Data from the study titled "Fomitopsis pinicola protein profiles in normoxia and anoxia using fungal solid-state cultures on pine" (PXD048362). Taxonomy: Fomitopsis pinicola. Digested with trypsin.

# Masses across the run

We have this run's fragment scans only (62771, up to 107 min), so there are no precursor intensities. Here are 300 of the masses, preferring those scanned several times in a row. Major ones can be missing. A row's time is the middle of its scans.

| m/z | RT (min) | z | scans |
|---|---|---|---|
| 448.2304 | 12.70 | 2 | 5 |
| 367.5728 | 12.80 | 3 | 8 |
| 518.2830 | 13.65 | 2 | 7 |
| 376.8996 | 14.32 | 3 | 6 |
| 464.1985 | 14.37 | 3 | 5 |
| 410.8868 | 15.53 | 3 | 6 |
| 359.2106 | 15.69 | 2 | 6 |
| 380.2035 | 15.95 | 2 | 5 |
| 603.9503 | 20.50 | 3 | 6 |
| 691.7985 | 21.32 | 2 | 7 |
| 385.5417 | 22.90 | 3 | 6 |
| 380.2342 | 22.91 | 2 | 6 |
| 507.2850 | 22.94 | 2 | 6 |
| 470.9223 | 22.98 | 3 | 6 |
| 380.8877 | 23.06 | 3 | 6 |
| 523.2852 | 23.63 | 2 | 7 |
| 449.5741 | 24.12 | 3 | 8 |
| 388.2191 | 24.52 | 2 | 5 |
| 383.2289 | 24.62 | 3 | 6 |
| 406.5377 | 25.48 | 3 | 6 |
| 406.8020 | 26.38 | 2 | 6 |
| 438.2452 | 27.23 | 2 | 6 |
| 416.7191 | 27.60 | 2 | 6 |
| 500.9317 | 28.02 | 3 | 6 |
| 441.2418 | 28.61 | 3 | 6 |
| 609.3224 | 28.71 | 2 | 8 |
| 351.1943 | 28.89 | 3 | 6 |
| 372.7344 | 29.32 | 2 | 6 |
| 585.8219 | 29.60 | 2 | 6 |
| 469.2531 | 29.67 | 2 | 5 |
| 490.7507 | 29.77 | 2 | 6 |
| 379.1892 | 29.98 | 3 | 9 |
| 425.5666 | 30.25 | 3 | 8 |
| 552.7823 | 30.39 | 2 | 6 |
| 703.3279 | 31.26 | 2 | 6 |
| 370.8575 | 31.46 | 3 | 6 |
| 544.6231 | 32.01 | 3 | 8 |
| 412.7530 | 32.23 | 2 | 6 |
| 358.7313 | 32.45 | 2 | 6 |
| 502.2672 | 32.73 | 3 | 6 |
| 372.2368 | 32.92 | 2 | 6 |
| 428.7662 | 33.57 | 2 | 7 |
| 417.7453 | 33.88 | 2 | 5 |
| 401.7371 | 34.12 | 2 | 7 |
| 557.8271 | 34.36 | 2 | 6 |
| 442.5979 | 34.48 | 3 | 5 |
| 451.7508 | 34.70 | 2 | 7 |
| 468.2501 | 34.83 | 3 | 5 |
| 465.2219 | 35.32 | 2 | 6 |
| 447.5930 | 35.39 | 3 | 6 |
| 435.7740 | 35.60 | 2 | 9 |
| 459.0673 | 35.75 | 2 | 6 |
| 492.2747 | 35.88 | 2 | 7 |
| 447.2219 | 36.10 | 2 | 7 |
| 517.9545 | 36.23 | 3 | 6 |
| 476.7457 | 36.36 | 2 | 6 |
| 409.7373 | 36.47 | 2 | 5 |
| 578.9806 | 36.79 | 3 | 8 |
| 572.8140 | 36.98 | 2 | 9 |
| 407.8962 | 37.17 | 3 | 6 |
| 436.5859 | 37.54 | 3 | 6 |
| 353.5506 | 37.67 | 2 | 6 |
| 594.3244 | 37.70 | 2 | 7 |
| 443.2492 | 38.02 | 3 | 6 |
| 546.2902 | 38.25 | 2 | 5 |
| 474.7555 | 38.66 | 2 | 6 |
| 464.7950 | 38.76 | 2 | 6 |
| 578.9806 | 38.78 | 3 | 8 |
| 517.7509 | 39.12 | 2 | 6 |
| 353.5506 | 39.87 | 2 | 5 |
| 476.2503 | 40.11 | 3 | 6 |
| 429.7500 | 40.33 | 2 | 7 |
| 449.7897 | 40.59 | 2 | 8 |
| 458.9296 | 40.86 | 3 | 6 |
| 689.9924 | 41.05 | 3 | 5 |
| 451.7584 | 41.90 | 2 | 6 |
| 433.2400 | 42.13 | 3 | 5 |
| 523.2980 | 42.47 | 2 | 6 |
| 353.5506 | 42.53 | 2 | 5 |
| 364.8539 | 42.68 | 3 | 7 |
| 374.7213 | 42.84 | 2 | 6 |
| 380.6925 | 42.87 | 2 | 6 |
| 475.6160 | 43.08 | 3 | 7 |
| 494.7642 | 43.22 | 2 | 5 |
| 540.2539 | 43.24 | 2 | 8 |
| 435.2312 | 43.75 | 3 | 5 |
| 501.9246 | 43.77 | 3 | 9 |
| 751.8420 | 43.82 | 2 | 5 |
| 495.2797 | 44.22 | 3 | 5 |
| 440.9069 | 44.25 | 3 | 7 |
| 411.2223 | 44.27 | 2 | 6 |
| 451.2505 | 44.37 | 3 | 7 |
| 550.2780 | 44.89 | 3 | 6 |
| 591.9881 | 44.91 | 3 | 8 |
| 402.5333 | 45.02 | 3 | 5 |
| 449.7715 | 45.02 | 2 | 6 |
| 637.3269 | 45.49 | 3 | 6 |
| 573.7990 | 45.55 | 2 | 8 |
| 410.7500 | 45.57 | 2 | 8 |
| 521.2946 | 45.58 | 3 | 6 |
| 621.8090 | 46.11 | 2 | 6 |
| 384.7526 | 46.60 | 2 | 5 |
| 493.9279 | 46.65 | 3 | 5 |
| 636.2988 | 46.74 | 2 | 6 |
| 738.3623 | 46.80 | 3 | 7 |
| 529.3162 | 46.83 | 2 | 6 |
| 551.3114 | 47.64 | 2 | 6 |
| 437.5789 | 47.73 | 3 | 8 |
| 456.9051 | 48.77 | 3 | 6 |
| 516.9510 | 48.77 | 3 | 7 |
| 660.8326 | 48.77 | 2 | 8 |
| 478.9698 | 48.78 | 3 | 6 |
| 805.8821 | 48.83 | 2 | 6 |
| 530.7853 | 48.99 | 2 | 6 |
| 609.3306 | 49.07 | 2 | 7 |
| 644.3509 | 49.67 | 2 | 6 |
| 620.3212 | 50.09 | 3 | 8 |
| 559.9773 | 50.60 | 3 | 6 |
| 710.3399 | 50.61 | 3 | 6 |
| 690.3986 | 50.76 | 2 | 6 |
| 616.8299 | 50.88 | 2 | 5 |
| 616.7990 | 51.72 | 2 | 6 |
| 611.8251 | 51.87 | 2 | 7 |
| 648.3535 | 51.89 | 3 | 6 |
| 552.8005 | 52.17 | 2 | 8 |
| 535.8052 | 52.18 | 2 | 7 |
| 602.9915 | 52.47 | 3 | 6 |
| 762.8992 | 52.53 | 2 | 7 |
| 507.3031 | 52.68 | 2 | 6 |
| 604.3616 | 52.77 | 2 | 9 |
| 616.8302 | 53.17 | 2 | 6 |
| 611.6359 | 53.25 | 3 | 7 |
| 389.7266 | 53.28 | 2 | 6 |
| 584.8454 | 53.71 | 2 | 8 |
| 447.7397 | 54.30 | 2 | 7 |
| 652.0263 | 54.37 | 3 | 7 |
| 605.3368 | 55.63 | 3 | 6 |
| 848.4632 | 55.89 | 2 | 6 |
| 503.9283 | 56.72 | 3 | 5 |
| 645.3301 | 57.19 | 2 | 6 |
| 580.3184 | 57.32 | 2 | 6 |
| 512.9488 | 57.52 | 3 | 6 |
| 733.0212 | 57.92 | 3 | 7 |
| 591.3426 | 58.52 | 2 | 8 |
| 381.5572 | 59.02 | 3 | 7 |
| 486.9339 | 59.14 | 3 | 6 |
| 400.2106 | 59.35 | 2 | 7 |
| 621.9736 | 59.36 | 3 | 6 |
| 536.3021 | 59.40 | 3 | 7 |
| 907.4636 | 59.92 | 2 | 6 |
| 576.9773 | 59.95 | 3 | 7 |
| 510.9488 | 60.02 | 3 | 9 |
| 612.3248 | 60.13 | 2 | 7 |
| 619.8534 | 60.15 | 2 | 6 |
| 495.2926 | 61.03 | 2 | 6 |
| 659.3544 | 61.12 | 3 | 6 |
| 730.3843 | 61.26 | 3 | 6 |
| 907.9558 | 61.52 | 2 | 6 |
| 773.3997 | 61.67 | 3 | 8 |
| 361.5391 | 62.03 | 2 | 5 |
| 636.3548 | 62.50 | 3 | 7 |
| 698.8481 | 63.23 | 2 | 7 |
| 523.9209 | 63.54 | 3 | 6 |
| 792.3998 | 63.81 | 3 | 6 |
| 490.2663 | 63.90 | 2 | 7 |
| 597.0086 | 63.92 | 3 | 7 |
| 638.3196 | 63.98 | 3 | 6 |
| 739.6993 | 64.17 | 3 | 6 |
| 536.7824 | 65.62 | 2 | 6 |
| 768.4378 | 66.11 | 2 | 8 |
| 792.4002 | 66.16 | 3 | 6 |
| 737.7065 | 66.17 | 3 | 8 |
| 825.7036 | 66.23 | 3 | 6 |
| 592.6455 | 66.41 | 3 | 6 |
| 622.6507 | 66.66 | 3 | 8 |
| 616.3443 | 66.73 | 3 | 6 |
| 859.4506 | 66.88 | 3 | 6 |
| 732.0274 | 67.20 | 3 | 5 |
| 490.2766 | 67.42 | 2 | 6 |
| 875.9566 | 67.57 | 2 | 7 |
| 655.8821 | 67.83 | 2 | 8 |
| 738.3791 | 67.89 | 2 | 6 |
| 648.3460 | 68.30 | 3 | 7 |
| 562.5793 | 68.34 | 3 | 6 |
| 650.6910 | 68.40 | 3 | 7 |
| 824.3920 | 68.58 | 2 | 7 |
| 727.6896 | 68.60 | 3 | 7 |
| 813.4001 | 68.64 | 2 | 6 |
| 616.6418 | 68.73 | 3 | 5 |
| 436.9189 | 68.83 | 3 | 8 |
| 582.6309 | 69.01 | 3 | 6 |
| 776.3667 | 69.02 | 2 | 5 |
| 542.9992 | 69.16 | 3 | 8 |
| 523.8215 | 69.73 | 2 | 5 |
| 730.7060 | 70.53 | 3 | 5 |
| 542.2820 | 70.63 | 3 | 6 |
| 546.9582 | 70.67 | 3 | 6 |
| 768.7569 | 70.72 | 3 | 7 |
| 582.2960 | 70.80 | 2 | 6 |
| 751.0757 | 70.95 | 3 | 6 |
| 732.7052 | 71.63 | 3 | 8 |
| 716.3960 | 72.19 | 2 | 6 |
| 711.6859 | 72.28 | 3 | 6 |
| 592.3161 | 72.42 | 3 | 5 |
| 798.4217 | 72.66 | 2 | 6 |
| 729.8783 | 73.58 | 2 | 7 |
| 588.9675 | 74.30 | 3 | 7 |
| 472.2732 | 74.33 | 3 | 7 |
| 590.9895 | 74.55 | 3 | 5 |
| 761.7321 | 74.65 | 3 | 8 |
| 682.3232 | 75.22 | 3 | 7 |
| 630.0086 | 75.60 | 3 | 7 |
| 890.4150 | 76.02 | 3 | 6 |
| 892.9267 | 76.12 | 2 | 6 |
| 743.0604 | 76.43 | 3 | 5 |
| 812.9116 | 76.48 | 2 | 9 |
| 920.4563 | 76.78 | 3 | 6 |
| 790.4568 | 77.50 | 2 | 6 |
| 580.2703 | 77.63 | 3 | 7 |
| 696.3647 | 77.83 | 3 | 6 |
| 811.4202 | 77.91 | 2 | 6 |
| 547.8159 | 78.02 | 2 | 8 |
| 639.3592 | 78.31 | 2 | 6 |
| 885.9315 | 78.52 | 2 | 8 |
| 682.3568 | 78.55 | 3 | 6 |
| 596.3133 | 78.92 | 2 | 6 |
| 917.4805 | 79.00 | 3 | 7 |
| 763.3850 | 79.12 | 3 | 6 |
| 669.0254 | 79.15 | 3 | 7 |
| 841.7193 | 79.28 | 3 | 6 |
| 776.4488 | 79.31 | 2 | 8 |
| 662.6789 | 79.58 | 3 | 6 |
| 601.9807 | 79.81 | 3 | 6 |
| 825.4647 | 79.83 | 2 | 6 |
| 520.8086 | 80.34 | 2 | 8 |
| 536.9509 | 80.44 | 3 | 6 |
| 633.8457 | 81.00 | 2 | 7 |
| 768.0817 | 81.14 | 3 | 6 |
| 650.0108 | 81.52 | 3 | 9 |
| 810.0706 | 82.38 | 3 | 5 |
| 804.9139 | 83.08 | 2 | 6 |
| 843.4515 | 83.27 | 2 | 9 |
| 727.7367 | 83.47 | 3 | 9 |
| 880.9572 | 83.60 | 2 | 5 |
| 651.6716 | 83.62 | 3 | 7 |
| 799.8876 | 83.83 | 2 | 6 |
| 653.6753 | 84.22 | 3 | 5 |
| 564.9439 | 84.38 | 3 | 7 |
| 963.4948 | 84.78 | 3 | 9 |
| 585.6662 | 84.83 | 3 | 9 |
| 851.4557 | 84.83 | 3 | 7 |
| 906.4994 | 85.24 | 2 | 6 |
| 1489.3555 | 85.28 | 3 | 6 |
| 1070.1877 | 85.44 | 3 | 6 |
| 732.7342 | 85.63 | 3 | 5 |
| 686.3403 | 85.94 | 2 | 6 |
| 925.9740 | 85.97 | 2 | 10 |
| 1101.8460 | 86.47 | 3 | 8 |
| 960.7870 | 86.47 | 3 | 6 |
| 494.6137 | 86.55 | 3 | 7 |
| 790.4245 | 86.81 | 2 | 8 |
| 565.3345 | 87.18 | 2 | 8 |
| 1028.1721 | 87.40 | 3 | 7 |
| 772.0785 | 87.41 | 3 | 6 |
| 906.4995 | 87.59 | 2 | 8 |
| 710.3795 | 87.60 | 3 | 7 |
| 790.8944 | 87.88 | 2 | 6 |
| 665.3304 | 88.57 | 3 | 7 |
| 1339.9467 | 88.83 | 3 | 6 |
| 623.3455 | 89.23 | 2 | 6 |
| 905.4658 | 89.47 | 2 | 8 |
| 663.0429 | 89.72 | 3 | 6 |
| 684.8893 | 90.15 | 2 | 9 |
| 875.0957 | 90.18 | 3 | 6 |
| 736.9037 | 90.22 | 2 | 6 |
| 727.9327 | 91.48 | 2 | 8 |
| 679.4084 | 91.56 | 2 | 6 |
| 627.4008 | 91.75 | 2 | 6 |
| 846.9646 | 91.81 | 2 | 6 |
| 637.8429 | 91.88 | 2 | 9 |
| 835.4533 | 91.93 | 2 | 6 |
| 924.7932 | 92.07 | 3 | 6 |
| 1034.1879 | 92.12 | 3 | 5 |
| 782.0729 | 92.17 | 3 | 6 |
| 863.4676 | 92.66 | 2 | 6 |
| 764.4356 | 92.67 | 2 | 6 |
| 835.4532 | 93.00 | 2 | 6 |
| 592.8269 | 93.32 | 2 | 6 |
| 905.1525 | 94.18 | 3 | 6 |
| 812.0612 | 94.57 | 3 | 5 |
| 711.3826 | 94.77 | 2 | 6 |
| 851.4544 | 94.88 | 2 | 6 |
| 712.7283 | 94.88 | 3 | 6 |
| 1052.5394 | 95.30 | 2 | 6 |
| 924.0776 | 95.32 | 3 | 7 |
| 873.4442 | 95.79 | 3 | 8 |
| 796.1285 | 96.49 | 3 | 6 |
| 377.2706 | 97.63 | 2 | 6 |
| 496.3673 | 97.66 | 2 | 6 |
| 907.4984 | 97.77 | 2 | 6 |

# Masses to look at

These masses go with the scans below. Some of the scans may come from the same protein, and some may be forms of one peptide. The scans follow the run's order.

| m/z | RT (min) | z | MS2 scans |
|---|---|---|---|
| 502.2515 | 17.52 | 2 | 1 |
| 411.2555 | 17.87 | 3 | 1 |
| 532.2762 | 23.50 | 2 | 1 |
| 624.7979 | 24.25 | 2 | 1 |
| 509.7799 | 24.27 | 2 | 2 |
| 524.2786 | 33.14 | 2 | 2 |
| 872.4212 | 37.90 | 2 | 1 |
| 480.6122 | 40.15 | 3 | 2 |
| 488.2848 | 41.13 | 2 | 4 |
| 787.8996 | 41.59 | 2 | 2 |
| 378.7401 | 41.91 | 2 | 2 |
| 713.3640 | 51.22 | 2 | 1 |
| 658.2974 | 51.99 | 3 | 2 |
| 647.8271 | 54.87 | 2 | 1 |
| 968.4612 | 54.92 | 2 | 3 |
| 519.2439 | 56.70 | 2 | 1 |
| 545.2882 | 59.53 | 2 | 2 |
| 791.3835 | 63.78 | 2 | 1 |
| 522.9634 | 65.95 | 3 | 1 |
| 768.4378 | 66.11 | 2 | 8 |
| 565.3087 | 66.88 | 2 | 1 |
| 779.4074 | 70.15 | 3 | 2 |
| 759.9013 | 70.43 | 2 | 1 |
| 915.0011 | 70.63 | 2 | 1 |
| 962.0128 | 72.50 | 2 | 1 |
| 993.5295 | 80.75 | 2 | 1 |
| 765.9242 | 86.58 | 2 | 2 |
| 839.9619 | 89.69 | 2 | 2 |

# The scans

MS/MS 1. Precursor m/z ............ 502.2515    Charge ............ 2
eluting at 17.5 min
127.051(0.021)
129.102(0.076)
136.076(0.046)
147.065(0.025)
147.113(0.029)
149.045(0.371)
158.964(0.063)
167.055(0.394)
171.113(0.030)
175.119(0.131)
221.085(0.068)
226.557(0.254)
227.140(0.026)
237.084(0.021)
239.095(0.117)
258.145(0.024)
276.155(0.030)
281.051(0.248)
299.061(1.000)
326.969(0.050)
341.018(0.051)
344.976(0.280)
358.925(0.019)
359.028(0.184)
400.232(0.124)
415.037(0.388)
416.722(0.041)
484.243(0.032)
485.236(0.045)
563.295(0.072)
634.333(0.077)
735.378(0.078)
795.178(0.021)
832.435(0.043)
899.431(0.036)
Likeliest peptide: NGPTAYPGAR 90%
Source protein: DNA-directed RNA polymerase subunit (FOMPIDRAFT_152872, S8F8U5, Fomitopsis schrenkii)
Matched peaks:
ion	m/z
imm. Y	136.076
y(1)	175.119
y(4)	400.232
y(8)++	416.722
y(5)	563.295
y(6)	634.333
y(7)	735.378
y(8)	832.435

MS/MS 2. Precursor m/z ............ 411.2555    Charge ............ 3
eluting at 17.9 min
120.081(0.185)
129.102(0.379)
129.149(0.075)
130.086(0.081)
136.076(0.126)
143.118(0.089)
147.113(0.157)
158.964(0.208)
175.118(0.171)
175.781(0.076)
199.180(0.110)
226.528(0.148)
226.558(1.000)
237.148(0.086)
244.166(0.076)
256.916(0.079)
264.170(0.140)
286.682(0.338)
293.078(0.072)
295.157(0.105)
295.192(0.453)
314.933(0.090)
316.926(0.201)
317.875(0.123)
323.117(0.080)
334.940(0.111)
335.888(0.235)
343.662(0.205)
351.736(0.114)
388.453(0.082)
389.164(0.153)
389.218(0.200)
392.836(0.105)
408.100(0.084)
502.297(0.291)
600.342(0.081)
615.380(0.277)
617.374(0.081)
Likeliest peptide: KKNFVIINQK 99%
Source protein: T-complex protein 1 subunit zeta (FOMPIDRAFT_1059172, S8EHB9, Fomitopsis schrenkii)
Matched peaks:
ion	m/z
imm. F	120.081
b(2)++	129.102
y(1)-NH3	130.086
y(1)	147.113
y(3)	389.218
y(4)	502.297
b(5)-NH3	600.342
y(5)	615.380
b(5)	617.374

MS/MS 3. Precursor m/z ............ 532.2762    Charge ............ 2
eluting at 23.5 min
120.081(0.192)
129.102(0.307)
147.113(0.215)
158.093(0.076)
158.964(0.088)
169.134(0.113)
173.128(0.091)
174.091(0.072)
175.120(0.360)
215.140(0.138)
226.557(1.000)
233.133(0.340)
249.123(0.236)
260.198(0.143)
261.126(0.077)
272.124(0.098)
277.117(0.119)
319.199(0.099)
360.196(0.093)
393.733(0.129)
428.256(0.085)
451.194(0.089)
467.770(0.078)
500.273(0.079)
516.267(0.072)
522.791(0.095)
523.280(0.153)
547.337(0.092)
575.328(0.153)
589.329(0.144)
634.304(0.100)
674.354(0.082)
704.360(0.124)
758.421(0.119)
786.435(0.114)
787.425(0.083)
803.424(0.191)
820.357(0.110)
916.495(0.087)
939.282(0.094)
Likeliest peptide: M[Oxidation]LVDGSGQIK 99%
Source protein: T-complex protein 1 subunit zeta (FOMPIDRAFT_1059172, S8EHB9, Fomitopsis schrenkii)
Matched peaks:
ion	m/z
y(1)-H2O	129.102
y(1)	147.113
a(2)	233.133
y(2)	260.198
b(2)	261.126
int(VDG)	272.124
b(3)	360.196
y(4)-NH3	428.256
parent-H2O++	523.280
y(6)	589.329
y(7)	704.360
y(8)	803.424
y(9)	916.495

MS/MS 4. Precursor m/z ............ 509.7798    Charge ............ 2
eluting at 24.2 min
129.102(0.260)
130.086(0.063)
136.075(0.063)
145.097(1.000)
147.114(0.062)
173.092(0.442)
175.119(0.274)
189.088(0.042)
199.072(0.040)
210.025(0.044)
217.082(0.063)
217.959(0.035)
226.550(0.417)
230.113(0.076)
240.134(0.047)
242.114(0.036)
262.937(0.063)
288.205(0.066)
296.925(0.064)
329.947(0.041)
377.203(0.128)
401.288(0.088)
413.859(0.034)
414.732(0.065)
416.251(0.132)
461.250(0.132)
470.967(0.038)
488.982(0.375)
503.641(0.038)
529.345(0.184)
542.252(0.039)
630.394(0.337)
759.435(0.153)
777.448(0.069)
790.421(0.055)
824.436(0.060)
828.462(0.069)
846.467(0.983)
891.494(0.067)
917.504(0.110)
Likeliest peptide: TASETQLIR 99%
Source protein: T-complex protein 1 subunit zeta (FOMPIDRAFT_1059172, S8EHB9, Fomitopsis schrenkii)
Matched peaks:
ion	m/z
a(2)	145.097
b(2)	173.092
y(1)	175.119
int(SE-CO)	189.088
int(SE-H2O)	199.072
int(SE)	217.082
int(TQ)	230.113
b(3)-H2O	242.114
y(2)	288.205
y(3)	401.288
y(7)-H2O++	414.732
y(4)	529.345
y(5)	630.394
y(6)	759.435
y(7)-H2O	828.462
y(7)	846.467
y(8)	917.504

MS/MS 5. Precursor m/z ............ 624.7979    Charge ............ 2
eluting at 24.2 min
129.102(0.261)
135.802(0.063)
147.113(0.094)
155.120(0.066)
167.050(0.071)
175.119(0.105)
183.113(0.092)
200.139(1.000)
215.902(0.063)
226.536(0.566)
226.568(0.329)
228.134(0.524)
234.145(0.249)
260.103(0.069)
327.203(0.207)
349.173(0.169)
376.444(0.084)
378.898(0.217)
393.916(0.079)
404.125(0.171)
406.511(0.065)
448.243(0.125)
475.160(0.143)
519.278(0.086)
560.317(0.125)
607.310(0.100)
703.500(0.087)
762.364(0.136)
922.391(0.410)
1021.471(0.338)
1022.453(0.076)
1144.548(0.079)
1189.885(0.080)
Likeliest peptide: NLVC[Carbamidomethyl]DQAVDSK 99%
Source protein: T-complex protein 1 subunit zeta (FOMPIDRAFT_1059172, S8EHB9, Fomitopsis schrenkii)
Matched peaks:
ion	m/z
y(1)-H2O	129.102
y(1)	147.113
a(2)	200.139
b(2)	228.134
y(2)	234.145
b(3)	327.203
y(3)	349.173
int(C[Carbamidomethyl]DQ)	404.125
y(4)	448.243
int(C[Carbamidomethyl]DQA)	475.160
y(5)	519.278
y(7)	762.364
y(8)	922.391
y(9)	1021.471

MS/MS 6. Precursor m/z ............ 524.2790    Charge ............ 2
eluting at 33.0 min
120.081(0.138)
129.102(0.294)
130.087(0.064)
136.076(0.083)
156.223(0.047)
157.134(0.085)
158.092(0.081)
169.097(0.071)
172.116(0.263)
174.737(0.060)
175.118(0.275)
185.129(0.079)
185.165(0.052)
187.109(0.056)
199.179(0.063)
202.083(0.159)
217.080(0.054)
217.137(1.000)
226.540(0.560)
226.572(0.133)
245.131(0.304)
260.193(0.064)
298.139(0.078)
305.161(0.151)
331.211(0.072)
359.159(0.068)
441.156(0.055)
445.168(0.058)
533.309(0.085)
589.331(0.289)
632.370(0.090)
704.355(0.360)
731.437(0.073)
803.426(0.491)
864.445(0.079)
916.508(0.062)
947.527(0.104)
Against scan 3, this peptide measures about 15.99 Da lighter. Recurring here: scan 3's y(2), y(6), y(7), y(8) and y(9). Shifted by that mass: that scan's b(2) to 245.131.
Likeliest peptide: MLVDGSGQIK 99%
Source protein: T-complex protein 1 subunit zeta (FOMPIDRAFT_1059172, S8EHB9, Fomitopsis schrenkii)
Matched peaks:
ion	m/z
y(1)-H2O	129.102
y(1)-NH3	130.087
int(GSG)	202.083
a(2)	217.137
b(2)	245.131
y(2)	260.193
y(6)	589.331
y(7)	704.355
y(8)	803.426
y(9)	916.508

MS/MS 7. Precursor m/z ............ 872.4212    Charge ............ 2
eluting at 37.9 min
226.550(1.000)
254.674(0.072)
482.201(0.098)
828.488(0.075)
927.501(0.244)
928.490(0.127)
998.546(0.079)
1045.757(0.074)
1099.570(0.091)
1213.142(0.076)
Likeliest peptide: [Acetyl]-STNHYTAPPPAYTGPK 90%
Source protein: Uncharacterized protein (FOMPIDRAFT_1113233, S8EHB1, Fomitopsis schrenkii)
Matched peaks:
ion	m/z
b(4)	482.201
y(9)	927.501
y(10)	998.546
y(11)	1099.570

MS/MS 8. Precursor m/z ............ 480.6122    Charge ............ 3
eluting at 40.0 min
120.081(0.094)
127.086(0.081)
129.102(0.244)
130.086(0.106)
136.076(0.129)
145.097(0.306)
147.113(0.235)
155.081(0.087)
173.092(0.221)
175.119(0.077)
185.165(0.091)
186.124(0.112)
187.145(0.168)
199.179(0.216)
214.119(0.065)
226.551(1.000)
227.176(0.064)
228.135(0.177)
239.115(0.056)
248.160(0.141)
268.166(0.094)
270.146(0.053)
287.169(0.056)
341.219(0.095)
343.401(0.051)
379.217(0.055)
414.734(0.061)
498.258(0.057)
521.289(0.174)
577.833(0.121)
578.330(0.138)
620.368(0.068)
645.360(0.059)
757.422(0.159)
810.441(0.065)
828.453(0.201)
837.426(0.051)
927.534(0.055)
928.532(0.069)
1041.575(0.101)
Likeliest peptide: ATLINVAHTSLATK 99%
Source protein: T-complex protein 1 subunit zeta (FOMPIDRAFT_1059172, S8EHB9, Fomitopsis schrenkii)
Matched peaks:
ion	m/z
y(1)-H2O	129.102
y(1)-NH3	130.086
a(2)	145.097
y(1)	147.113
b(2)-H2O	155.081
b(2)	173.092
int(NV-CO)	186.124
int(LI-CO)	199.179
int(NV)	214.119
int(LI)	227.176
int(IN)	228.135
int(HT)	239.115
y(2)	248.160
b(3)-H2O	268.166
int(LIN)	341.219
y(7)++	379.217
y(8)++	414.734
y(10)++	521.289
y(11)++	577.833
y(11)++ isotope	578.330
y(6)	620.368
y(7)	757.422
y(8)-H2O	810.441
y(8)	828.453
y(9)	927.534
y(10)	1041.575

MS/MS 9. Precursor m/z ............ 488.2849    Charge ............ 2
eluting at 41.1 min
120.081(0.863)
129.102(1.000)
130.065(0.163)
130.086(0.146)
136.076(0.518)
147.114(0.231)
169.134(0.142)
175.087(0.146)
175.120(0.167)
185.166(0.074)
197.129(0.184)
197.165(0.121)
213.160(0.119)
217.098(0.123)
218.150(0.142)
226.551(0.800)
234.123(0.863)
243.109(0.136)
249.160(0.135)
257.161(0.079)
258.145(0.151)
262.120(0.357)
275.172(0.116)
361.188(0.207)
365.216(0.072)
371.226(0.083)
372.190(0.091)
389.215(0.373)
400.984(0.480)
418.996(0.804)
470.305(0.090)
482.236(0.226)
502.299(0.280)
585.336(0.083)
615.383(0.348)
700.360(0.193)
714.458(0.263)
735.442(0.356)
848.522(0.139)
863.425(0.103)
Against scan 2, the neutral mass is about 256.19 Da lighter. Shared peaks include scan 2's y(1), y(3), y(4) and y(5). Shifted by that mass: scan 2's b(5) to 361.188 (b(3) here).
Likeliest peptide: NFVIINQK 99%
Source protein: T-complex protein 1 subunit zeta (FOMPIDRAFT_1059172, S8EHB9, Fomitopsis schrenkii)
Matched peaks:
ion	m/z
imm. F	120.081
y(1)-H2O	129.102
y(1)-NH3	130.086
y(1)	147.114
a(2)	234.123
y(2)-H2O	257.161
y(2)-NH3	258.145
b(2)	262.120
y(2)	275.172
b(3)	361.188
y(3)-NH3	372.190
y(3)	389.215
y(4)	502.299
y(5)	615.383
y(6)	714.458

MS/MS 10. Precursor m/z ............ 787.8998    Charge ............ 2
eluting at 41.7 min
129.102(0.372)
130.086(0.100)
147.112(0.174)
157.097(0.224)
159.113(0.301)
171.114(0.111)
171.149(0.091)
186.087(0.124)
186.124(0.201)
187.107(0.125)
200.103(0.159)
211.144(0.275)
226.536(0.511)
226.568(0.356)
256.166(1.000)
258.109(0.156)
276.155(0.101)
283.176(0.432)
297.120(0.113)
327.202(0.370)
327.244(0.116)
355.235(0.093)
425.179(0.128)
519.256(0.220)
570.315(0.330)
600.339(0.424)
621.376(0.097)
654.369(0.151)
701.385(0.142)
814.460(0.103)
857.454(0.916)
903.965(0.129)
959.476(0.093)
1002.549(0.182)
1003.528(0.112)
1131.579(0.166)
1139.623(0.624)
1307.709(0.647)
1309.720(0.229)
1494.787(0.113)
Likeliest peptide: SVQEESTLTPDQLK 99%
Source protein: MPN domain-containing protein (FOMPIDRAFT_1115224, S8FR46, Fomitopsis schrenkii)
Matched peaks:
ion	m/z
y(1)-H2O	129.102
y(1)-NH3	130.086
y(1)	147.112
a(2)	159.113
b(2)	187.107
y(5)	600.339
y(6)	701.385
y(7)	814.460
y(9)	1002.549
y(10)	1131.579

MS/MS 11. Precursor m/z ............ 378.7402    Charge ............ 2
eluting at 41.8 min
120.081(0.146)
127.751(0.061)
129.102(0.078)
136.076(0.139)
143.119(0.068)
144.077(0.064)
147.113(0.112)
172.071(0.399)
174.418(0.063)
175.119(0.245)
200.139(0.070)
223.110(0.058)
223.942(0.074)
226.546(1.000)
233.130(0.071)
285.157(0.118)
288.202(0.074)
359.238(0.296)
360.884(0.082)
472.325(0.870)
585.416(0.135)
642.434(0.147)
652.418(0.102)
Likeliest peptide: NGILALR 99%
Source protein: T-complex protein 1 subunit zeta (FOMPIDRAFT_1059172, S8EHB9, Fomitopsis schrenkii)
Matched peaks:
ion	m/z
a(2)	144.077
b(2)	172.071
y(1)	175.119
b(3)	285.157
y(2)	288.202
y(3)	359.238
y(4)	472.325
y(5)	585.416
y(6)	642.434

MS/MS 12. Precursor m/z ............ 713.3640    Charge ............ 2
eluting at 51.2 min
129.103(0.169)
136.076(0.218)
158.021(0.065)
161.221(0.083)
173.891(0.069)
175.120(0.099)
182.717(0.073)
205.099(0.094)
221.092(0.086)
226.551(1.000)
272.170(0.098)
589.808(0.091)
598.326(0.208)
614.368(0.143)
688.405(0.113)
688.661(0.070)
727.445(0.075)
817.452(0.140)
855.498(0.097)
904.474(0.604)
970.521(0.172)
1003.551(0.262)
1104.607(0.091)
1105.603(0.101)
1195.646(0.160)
Likeliest peptide: YGTTVSESALEIR 99%
Source protein: Uncharacterized protein (FOMPIDRAFT_1113233, S8EHB1, Fomitopsis schrenkii)
Matched peaks:
ion	m/z
imm. Y	136.076
y(1)	175.120
b(2)	221.092
y(6)	688.405
y(7)	817.452
y(8)	904.474
y(9)	1003.551
y(10)	1104.607
y(10) isotope	1105.603

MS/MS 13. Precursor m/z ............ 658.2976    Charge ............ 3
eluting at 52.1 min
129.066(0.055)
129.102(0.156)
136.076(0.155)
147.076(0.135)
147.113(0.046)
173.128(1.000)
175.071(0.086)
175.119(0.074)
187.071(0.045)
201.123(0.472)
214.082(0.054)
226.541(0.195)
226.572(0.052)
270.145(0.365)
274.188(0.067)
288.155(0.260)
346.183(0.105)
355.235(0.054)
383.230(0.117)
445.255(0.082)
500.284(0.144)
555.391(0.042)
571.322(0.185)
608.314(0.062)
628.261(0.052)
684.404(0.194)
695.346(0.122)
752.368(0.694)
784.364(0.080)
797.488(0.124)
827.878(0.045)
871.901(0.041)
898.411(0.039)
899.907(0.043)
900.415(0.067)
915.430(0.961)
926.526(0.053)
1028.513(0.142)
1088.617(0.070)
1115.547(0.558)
Likeliest peptide: SSGSSGPSGATIIDIEQNSK with a calcium ion in place of two protons (+37.947 Da) (unlocalised) 40%
Source protein: Aspergillopepsin (FOMPIDRAFT_1022551, S8FPQ4, Fomitopsis schrenkii), if the peptide is right
Matched peaks:
ion	m/z
y(1)-H2O	129.102
a(2)	147.076
y(1)	147.113
b(2)	175.071
b(3)-H2O	214.082
y(15)++	784.364
y(16)++	827.878
y(18)++	899.907
y(18)++ isotope	900.415

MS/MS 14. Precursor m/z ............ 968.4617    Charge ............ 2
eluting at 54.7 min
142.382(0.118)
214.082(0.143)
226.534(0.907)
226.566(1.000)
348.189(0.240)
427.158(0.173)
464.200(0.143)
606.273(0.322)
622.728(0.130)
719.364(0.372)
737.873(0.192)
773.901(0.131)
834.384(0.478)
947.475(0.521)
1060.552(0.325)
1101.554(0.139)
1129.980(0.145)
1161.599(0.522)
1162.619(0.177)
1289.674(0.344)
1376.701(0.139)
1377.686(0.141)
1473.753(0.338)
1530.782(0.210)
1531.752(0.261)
Likeliest peptide: SSGSSGPSGATIIDIEQ[Deamidated]NSK 95%
Source protein: Aspergillopepsin (FOMPIDRAFT_1022551, S8FPQ4, Fomitopsis schrenkii)
Matched peaks:
ion	m/z
b(3)-H2O	214.082
y(3)	348.189
y(5)	606.273
y(6)	719.364
y(7)	834.384
y(8)	947.475
y(9)	1060.552
y(10)	1161.599
y(12)	1289.674
y(13)	1376.701
y(14)	1473.753
y(15)	1530.782

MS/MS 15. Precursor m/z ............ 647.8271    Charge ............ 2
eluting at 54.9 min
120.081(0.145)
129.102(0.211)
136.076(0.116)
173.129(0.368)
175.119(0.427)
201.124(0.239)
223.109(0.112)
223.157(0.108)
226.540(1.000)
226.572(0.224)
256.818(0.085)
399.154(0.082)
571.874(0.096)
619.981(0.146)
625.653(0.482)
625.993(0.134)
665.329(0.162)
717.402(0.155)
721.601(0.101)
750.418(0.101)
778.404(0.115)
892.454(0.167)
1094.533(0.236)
Likeliest peptide: SIAMNLTYPER 99%
Source protein: DNA-directed RNA polymerase subunit (FOMPIDRAFT_152872, S8F8U5, Fomitopsis schrenkii)
Matched peaks:
ion	m/z
imm. Y	136.076
a(2)	173.129
y(1)	175.119
b(2)	201.124
y(5)	665.329
y(6)	778.404
y(7)	892.454
y(9)	1094.533

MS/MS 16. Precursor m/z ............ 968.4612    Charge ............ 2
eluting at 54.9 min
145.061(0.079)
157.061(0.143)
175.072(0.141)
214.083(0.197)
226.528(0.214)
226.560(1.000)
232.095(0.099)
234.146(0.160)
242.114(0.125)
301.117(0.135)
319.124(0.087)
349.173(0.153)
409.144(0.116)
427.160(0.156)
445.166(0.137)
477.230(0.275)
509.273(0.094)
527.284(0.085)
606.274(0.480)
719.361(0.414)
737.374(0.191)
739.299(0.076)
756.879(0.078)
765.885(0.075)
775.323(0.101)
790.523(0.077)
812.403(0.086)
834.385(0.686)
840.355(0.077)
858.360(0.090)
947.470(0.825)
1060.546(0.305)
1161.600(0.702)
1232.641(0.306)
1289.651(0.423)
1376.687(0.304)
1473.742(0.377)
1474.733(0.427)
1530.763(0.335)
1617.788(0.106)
The same precursor as scan 14 and at about the same time. A modification may sit on another residue here, which would move the fragments between the two sites. The peaks in common include that scan's y(7), y(8), y(9), y(10), y(12), y(13), y(14) and y(15).
Likeliest peptide: SSGSSGPSGATIIDIEQN[Deamidated]SK 95%
Source protein: Aspergillopepsin (FOMPIDRAFT_1022551, S8FPQ4, Fomitopsis schrenkii)
Matched peaks:
ion	m/z
int(SG)	145.061
b(2)-H2O	157.061
b(2)	175.072
b(3)-H2O	214.083
b(3)	232.095
y(2)	234.146
int(SGP)	242.114
b(4)-H2O	301.117
b(4)	319.124
y(3)	349.173
b(6)-H2O	445.166
y(4)	477.230
int(PSGATI)	527.284
y(5)	606.274
y(6)	719.361
y(14)++	737.374
y(15)-H2O++	756.879
y(15)++	765.885
b(10)	775.323
y(7)	834.385
b(11)-H2O	858.360
y(8)	947.470
y(9)	1060.546
y(10)	1161.600
y(11)	1232.641
y(12)	1289.651
y(13)	1376.687
y(14)	1473.742
y(14) isotope	1474.733
y(15)	1530.763
y(16)	1617.788

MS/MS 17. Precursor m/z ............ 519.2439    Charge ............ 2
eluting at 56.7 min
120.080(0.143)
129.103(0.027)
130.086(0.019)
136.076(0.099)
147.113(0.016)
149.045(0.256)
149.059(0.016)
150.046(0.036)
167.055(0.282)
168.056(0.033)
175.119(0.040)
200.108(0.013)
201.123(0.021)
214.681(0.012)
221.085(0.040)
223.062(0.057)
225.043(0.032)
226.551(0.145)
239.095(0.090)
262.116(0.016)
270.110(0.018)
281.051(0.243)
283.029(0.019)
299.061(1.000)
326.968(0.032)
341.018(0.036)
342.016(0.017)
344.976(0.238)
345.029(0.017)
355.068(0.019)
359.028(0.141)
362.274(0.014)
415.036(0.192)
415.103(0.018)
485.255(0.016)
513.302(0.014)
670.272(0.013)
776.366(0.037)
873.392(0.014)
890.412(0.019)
Likeliest peptide: FNSGFFYR 90%
Source protein: Glycosyltransferase family 15 protein (FOMPIDRAFT_133816, S8G7L6, Fomitopsis schrenkii)
Matched peaks:
ion	m/z
imm. F	120.080
imm. Y	136.076
y(1)	175.119
b(2)	262.116
y(3)	485.255
y(6)	776.366
y(7)-NH3	873.392
y(7)	890.412

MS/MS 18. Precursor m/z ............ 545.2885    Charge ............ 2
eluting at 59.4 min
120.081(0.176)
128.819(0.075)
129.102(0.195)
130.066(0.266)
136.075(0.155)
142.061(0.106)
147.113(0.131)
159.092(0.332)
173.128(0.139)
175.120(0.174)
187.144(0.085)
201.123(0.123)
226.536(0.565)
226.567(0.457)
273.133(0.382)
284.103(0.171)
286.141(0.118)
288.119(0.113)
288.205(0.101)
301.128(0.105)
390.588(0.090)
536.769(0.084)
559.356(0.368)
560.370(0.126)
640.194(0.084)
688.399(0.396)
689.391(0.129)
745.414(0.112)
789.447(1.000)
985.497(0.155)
Likeliest peptide: NWTEGLTLR 99%
Source protein: MPN domain-containing protein (FOMPIDRAFT_1115224, S8FR46, Fomitopsis schrenkii)
Matched peaks:
ion	m/z
imm. W	159.092
y(1)	175.120
a(2)	273.133
b(2)-NH3	284.103
int(TEG)	288.119
y(2)	288.205
b(2)	301.128
parent-NH3++	536.769
y(5)	559.356
y(6)	688.399
y(7)	789.447

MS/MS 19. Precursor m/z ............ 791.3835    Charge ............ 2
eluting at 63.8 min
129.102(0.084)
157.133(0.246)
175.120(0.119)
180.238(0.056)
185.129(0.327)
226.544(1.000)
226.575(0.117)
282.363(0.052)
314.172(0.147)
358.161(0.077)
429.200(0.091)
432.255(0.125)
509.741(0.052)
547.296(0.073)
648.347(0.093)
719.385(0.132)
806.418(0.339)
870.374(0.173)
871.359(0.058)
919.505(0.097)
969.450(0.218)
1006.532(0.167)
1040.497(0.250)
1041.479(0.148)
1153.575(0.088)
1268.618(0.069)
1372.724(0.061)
Likeliest peptide: ALEDIAVC[Carbamidomethyl]YDGTVR 99%
Source protein: DNA-directed RNA polymerase subunit (FOMPIDRAFT_152872, S8F8U5, Fomitopsis schrenkii)
Matched peaks:
ion	m/z
a(2)	157.133
y(1)	175.120
b(2)	185.129
b(3)	314.172
int(LED)	358.161
b(4)	429.200
y(4)	432.255
y(7)	870.374
y(8)	969.450
y(9)	1040.497
y(10)	1153.575

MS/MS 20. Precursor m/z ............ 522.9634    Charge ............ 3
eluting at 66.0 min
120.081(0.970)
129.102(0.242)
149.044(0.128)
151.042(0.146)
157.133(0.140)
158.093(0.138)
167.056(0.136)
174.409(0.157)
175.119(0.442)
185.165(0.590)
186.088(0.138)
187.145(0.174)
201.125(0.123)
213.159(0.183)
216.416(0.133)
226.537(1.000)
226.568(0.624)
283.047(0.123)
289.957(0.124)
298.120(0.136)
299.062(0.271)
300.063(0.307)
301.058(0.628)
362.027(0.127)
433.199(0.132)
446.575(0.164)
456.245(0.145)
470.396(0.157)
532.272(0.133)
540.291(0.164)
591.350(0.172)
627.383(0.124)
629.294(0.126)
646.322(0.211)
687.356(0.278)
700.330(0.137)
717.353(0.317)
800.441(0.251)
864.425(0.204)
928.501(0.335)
Likeliest peptide: VIQNAIQIFHIDR 99%
Source protein: DNA-directed RNA polymerase subunit (FOMPIDRAFT_152872, S8F8U5, Fomitopsis schrenkii)
Matched peaks:
ion	m/z
imm. F	120.081
y(1)-NH3	158.093
y(1)	175.119
a(2)	185.165
b(2)	213.159
y(7)-NH3++	456.245
y(4)	540.291
y(5)	687.356
y(6)	800.441
y(7)	928.501
Further peaks fit a co-eluting peptide: TKFTLIFANVEER/3 at m/z 523.29, with y(4) 532.272, b(5) 591.350, y(6) 717.353, y(7) 864.425

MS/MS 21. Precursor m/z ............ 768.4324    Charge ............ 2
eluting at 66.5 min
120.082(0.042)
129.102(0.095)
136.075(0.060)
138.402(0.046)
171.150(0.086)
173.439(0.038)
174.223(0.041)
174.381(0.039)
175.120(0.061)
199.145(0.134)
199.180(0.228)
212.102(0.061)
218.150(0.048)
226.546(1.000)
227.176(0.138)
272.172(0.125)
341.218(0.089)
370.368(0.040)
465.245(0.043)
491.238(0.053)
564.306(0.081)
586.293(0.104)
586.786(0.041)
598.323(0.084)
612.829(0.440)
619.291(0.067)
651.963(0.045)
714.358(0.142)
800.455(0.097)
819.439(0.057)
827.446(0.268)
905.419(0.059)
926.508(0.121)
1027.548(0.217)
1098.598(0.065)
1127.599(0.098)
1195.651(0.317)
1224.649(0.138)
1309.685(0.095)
Likeliest peptide: LINPATVLQGQEPR 99%
Source protein: MPN domain-containing protein (FOMPIDRAFT_1115224, S8FR46, Fomitopsis schrenkii)
Matched peaks:
ion	m/z
y(1)	175.120
a(2)	199.180
int(NP)	212.102
b(2)	227.176
y(2)	272.172
b(3)	341.218
y(5)	586.293
y(11)++	598.323
y(6)	714.358
y(7)	827.446
y(8)	926.508
y(9)	1027.548
y(10)	1098.598
y(11)	1195.651
y(12)	1309.685

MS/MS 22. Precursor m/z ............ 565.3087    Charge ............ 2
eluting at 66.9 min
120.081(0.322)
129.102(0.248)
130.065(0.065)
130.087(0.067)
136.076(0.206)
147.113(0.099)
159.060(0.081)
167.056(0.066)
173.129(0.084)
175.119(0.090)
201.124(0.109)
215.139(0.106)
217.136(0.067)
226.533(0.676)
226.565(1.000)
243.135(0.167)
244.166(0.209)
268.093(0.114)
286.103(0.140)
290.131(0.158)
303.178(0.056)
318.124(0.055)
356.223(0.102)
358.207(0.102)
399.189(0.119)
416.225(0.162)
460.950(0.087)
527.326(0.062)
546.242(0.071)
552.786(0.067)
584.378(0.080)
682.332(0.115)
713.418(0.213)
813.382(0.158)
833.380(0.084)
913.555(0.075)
Likeliest peptide: [Acetyl]-SSSIELINPK 99%
Source protein: T-complex protein 1 subunit zeta (FOMPIDRAFT_1059172, S8EHB9, Fomitopsis schrenkii)
Matched peaks:
ion	m/z
y(1)-H2O	129.102
y(1)-NH3	130.087
y(1)	147.113
y(2)	244.166
b(3)-H2O	286.103
y(3)	358.207
b(4)-H2O	399.189
b(5)	546.242
y(5)	584.378
y(6)	713.418

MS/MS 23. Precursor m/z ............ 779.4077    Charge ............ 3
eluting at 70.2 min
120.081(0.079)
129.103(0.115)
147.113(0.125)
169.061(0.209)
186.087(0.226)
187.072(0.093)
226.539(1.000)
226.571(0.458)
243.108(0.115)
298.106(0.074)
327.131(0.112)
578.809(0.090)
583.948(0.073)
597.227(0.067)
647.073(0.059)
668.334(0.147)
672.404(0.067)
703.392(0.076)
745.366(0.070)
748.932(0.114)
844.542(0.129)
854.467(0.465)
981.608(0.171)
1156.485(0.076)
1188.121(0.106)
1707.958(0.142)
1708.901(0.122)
Likeliest peptide: GQGEASVPDNGETIHISSLALLK 90%
Source protein: MPN domain-containing protein (FOMPIDRAFT_1115224, S8FR46, Fomitopsis schrenkii)
Matched peaks:
ion	m/z
y(1)-H2O	129.103
y(1)	147.113
b(2)-NH3	169.061
b(2)	186.087
b(3)	243.108
int(PDN)	327.131
y(8)	844.542
y(16)++	854.467
y(9)	981.608

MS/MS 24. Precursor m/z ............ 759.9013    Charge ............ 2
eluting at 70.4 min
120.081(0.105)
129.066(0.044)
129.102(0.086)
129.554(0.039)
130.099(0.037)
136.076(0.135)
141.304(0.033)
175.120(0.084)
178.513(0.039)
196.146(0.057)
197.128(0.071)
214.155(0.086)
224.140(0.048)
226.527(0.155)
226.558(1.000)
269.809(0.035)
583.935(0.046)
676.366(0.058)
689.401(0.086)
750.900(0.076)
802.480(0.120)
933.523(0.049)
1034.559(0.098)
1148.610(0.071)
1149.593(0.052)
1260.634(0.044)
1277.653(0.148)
Likeliest peptide: QLENTMLNSISLR 99%
Source protein: DNA-directed RNA polymerase subunit (FOMPIDRAFT_152872, S8F8U5, Fomitopsis schrenkii)
Matched peaks:
ion	m/z
y(1)	175.120
a(2)	214.155
b(2)-H2O	224.140
y(6)	689.401
parent-H2O++	750.900
y(7)	802.480
y(8)	933.523
y(9)	1034.559
y(10)	1148.610
y(11)-NH3	1260.634
y(11)	1277.653

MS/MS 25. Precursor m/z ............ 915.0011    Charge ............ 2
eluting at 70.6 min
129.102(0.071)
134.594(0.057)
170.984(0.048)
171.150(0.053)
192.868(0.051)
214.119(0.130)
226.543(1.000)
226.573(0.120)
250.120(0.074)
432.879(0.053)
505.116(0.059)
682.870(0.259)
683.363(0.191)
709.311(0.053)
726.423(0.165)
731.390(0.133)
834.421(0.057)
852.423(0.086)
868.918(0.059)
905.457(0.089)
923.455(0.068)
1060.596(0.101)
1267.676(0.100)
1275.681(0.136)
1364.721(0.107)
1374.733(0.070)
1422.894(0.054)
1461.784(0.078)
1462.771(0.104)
Likeliest peptide: AAALQVNTTGAMGLANVVK 60%
Source protein: T-complex protein 1 subunit zeta (FOMPIDRAFT_1059172, S8EHB9, Fomitopsis schrenkii), if the peptide is right
Matched peaks:
ion	m/z
y(1)-H2O	129.102
b(3)	214.119
y(11)	1060.596
y(13)	1275.681
y(14)	1374.733

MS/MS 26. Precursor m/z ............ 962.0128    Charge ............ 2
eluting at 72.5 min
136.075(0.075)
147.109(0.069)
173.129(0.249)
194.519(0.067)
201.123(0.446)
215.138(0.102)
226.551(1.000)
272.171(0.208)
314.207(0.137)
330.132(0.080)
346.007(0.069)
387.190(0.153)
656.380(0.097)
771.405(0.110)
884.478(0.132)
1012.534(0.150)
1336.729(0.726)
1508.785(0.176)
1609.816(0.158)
Likeliest peptide: TVITGDPNLQLDEVGVPR 99%
Source protein: DNA-directed RNA polymerase subunit (FOMPIDRAFT_152872, S8F8U5, Fomitopsis schrenkii)
Matched peaks:
ion	m/z
a(2)	173.129
b(2)	201.123
int(IT)	215.138
y(2)	272.171
b(3)	314.207
int(ITGD)	387.190
y(6)	656.380
y(7)	771.405
y(8)	884.478
y(9)	1012.534
y(12)	1336.729
y(14)	1508.785
y(15)	1609.816

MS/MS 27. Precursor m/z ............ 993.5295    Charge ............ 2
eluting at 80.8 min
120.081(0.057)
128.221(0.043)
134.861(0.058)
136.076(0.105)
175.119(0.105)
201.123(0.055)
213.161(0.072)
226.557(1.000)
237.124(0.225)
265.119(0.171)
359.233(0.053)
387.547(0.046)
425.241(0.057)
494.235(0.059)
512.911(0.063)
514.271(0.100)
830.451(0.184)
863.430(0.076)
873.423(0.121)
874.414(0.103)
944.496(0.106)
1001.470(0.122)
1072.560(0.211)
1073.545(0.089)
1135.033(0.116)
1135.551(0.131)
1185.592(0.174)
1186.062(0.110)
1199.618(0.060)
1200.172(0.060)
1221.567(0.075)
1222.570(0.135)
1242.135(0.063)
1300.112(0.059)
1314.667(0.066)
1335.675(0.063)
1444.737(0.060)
Likeliest peptide: VLLSEMQIQNPTAAMIAR 90%
Source protein: T-complex protein 1 subunit zeta (FOMPIDRAFT_1059172, S8EHB9, Fomitopsis schrenkii)
Matched peaks:
ion	m/z
y(1)	175.119
b(2)	213.161
y(8)	830.451
y(9)	944.496
y(10)	1072.560
y(13)	1444.737

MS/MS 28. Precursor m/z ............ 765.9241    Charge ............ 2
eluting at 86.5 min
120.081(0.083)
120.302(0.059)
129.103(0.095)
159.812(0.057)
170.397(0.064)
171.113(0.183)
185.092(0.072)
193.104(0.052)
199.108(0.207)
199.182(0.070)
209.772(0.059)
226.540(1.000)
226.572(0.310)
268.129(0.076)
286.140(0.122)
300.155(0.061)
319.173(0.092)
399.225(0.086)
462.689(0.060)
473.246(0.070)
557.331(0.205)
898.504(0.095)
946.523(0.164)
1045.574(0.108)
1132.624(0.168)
Likeliest peptide: TPSLSVFLEPELAK 90%
Source protein: DNA-directed RNA polymerase subunit (FOMPIDRAFT_152872, S8F8U5, Fomitopsis schrenkii)
Matched peaks:
ion	m/z
imm. F	120.081
y(1)-H2O	129.103
a(2)	171.113
b(2)	199.108
b(3)-H2O	268.129
b(3)	286.140
b(4)	399.225
y(5)	557.331
y(8)	946.523
y(10)	1132.624

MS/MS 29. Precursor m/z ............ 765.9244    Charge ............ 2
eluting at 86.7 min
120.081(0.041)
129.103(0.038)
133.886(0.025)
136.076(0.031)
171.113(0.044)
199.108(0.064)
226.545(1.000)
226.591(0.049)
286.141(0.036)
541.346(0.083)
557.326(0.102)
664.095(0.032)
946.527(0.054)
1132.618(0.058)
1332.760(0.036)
The same precursor as scan 28 and at about the same time. Recurring here: scan 28's b(2), b(3), y(5), y(8) and y(10).
Likeliest peptide: TPSLSVFLEPELAK 90%
Source protein: DNA-directed RNA polymerase subunit (FOMPIDRAFT_152872, S8F8U5, Fomitopsis schrenkii)
Matched peaks:
ion	m/z
imm. F	120.081
y(1)-H2O	129.103
a(2)	171.113
b(2)	199.108
b(3)	286.141
y(5)	557.326
y(8)	946.527
y(10)	1132.618
y(12)	1332.760

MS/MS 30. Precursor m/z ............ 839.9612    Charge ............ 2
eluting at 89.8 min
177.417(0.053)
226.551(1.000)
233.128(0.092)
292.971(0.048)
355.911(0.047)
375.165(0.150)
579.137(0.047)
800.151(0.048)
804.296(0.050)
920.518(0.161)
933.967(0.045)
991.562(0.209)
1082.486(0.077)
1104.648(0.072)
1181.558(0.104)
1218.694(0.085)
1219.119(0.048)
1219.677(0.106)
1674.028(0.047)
Likeliest peptide: VTPYNIAYLQELVR 90%
Source protein: DNA-directed RNA polymerase subunit (FOMPIDRAFT_152872, S8F8U5, Fomitopsis schrenkii)
Matched peaks:
ion	m/z
int(PYN)	375.165
y(7)	920.518
y(8)	991.562
y(9)	1104.648
y(10)	1218.694

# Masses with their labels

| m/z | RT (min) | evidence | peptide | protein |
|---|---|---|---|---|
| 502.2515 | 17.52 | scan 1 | NGPTAYPGAR | DNA-directed RNA polymerase subunit (S8F8U5) |
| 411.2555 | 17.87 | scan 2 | KKNFVIINQK | T-complex protein 1 subunit zeta (S8EHB9) |
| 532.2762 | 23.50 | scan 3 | M[Oxidation]LVDGSGQIK | T-complex protein 1 subunit zeta (S8EHB9) |
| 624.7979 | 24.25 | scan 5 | NLVC[Carbamidomethyl]DQAVDSK | T-complex protein 1 subunit zeta (S8EHB9) |
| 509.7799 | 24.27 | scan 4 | TASETQLIR | T-complex protein 1 subunit zeta (S8EHB9) |
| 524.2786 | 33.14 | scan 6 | MLVDGSGQIK | T-complex protein 1 subunit zeta (S8EHB9) |
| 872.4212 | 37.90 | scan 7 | [Acetyl]-STNHYTAPPPAYTGPK | Uncharacterized protein (S8EHB1) |
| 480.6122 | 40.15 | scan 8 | ATLINVAHTSLATK | T-complex protein 1 subunit zeta (S8EHB9) |
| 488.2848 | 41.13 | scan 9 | NFVIINQK | T-complex protein 1 subunit zeta (S8EHB9) |
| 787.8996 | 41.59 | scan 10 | SVQEESTLTPDQLK | MPN domain-containing protein (S8FR46) |
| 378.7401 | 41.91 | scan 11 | NGILALR | T-complex protein 1 subunit zeta (S8EHB9) |
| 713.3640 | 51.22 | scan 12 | YGTTVSESALEIR | Uncharacterized protein (S8EHB1) |
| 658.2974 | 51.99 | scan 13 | SSGSSGPSGATIIDIEQNSK, carrying a calcium ion in place of two protons (+37.947 Da) at an undetermined site (only a guess) | Aspergillopepsin (S8FPQ4), if the peptide is right |
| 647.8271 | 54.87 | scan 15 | SIAMNLTYPER | DNA-directed RNA polymerase subunit (S8F8U5) |
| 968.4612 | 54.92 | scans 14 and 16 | SSGSSGPSGATIIDIEQN[Deamidated]SK | Aspergillopepsin (S8FPQ4) |
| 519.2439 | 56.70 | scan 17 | FNSGFFYR | Glycosyltransferase family 15 protein (S8G7L6) |
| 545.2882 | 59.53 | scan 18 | NWTEGLTLR | MPN domain-containing protein (S8FR46) |
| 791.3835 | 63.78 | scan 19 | ALEDIAVC[Carbamidomethyl]YDGTVR | DNA-directed RNA polymerase subunit (S8F8U5) |
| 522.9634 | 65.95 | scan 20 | VIQNAIQIFHIDR | DNA-directed RNA polymerase subunit (S8F8U5) |
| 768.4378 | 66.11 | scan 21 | LINPATVLQGQEPR | MPN domain-containing protein (S8FR46) |
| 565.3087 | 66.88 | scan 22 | [Acetyl]-SSSIELINPK | T-complex protein 1 subunit zeta (S8EHB9) |
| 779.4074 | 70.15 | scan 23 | GQGEASVPDNGETIHISSLALLK | MPN domain-containing protein (S8FR46) |
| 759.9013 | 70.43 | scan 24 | QLENTMLNSISLR | DNA-directed RNA polymerase subunit (S8F8U5) |
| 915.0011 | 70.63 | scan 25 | AAALQVNTTGAMGLANVVK (uncertain) | T-complex protein 1 subunit zeta (S8EHB9), if the peptide is right |
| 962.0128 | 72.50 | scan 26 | TVITGDPNLQLDEVGVPR | DNA-directed RNA polymerase subunit (S8F8U5) |
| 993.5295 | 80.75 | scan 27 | VLLSEMQIQNPTAAMIAR | T-complex protein 1 subunit zeta (S8EHB9) |
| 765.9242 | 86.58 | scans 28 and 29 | TPSLSVFLEPELAK | DNA-directed RNA polymerase subunit (S8F8U5) |
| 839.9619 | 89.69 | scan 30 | VTPYNIAYLQELVR | DNA-directed RNA polymerase subunit (S8F8U5) |

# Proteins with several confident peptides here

- Scans 1, 15, 19, 20, 24, 26, 28, 29 and 30: 8 peptides of DNA-directed RNA polymerase subunit (FOMPIDRAFT_152872, S8F8U5, Fomitopsis schrenkii). These scans cover residues 361-413, 853-866, 974-986, 1124-1137 and 1275-1287 of its 1734 residues.
- Scans 2, 3, 4, 5, 6, 8, 9, 11, 22 and 27: 9 peptides of T-complex protein 1 subunit zeta (FOMPIDRAFT_1059172, S8EHB9, Fomitopsis schrenkii). These scans cover residues 2-11, 47-56, 63-80, 147-160, 211-219, 290-300, 303-312 and 325-331 of its 552 residues. Scan 25 may belong here too.
- Scans 7 and 12: 2 peptides of Uncharacterized protein (FOMPIDRAFT_1113233, S8EHB1, Fomitopsis schrenkii). These scans cover residues 2-17 and 60-72 of its 262 residues.
- Scans 10, 18, 21 and 23: 4 peptides of MPN domain-containing protein (FOMPIDRAFT_1115224, S8FR46, Fomitopsis schrenkii). These scans cover residues 9-31, 153-166, 215-223 and 249-262 of its 299 residues.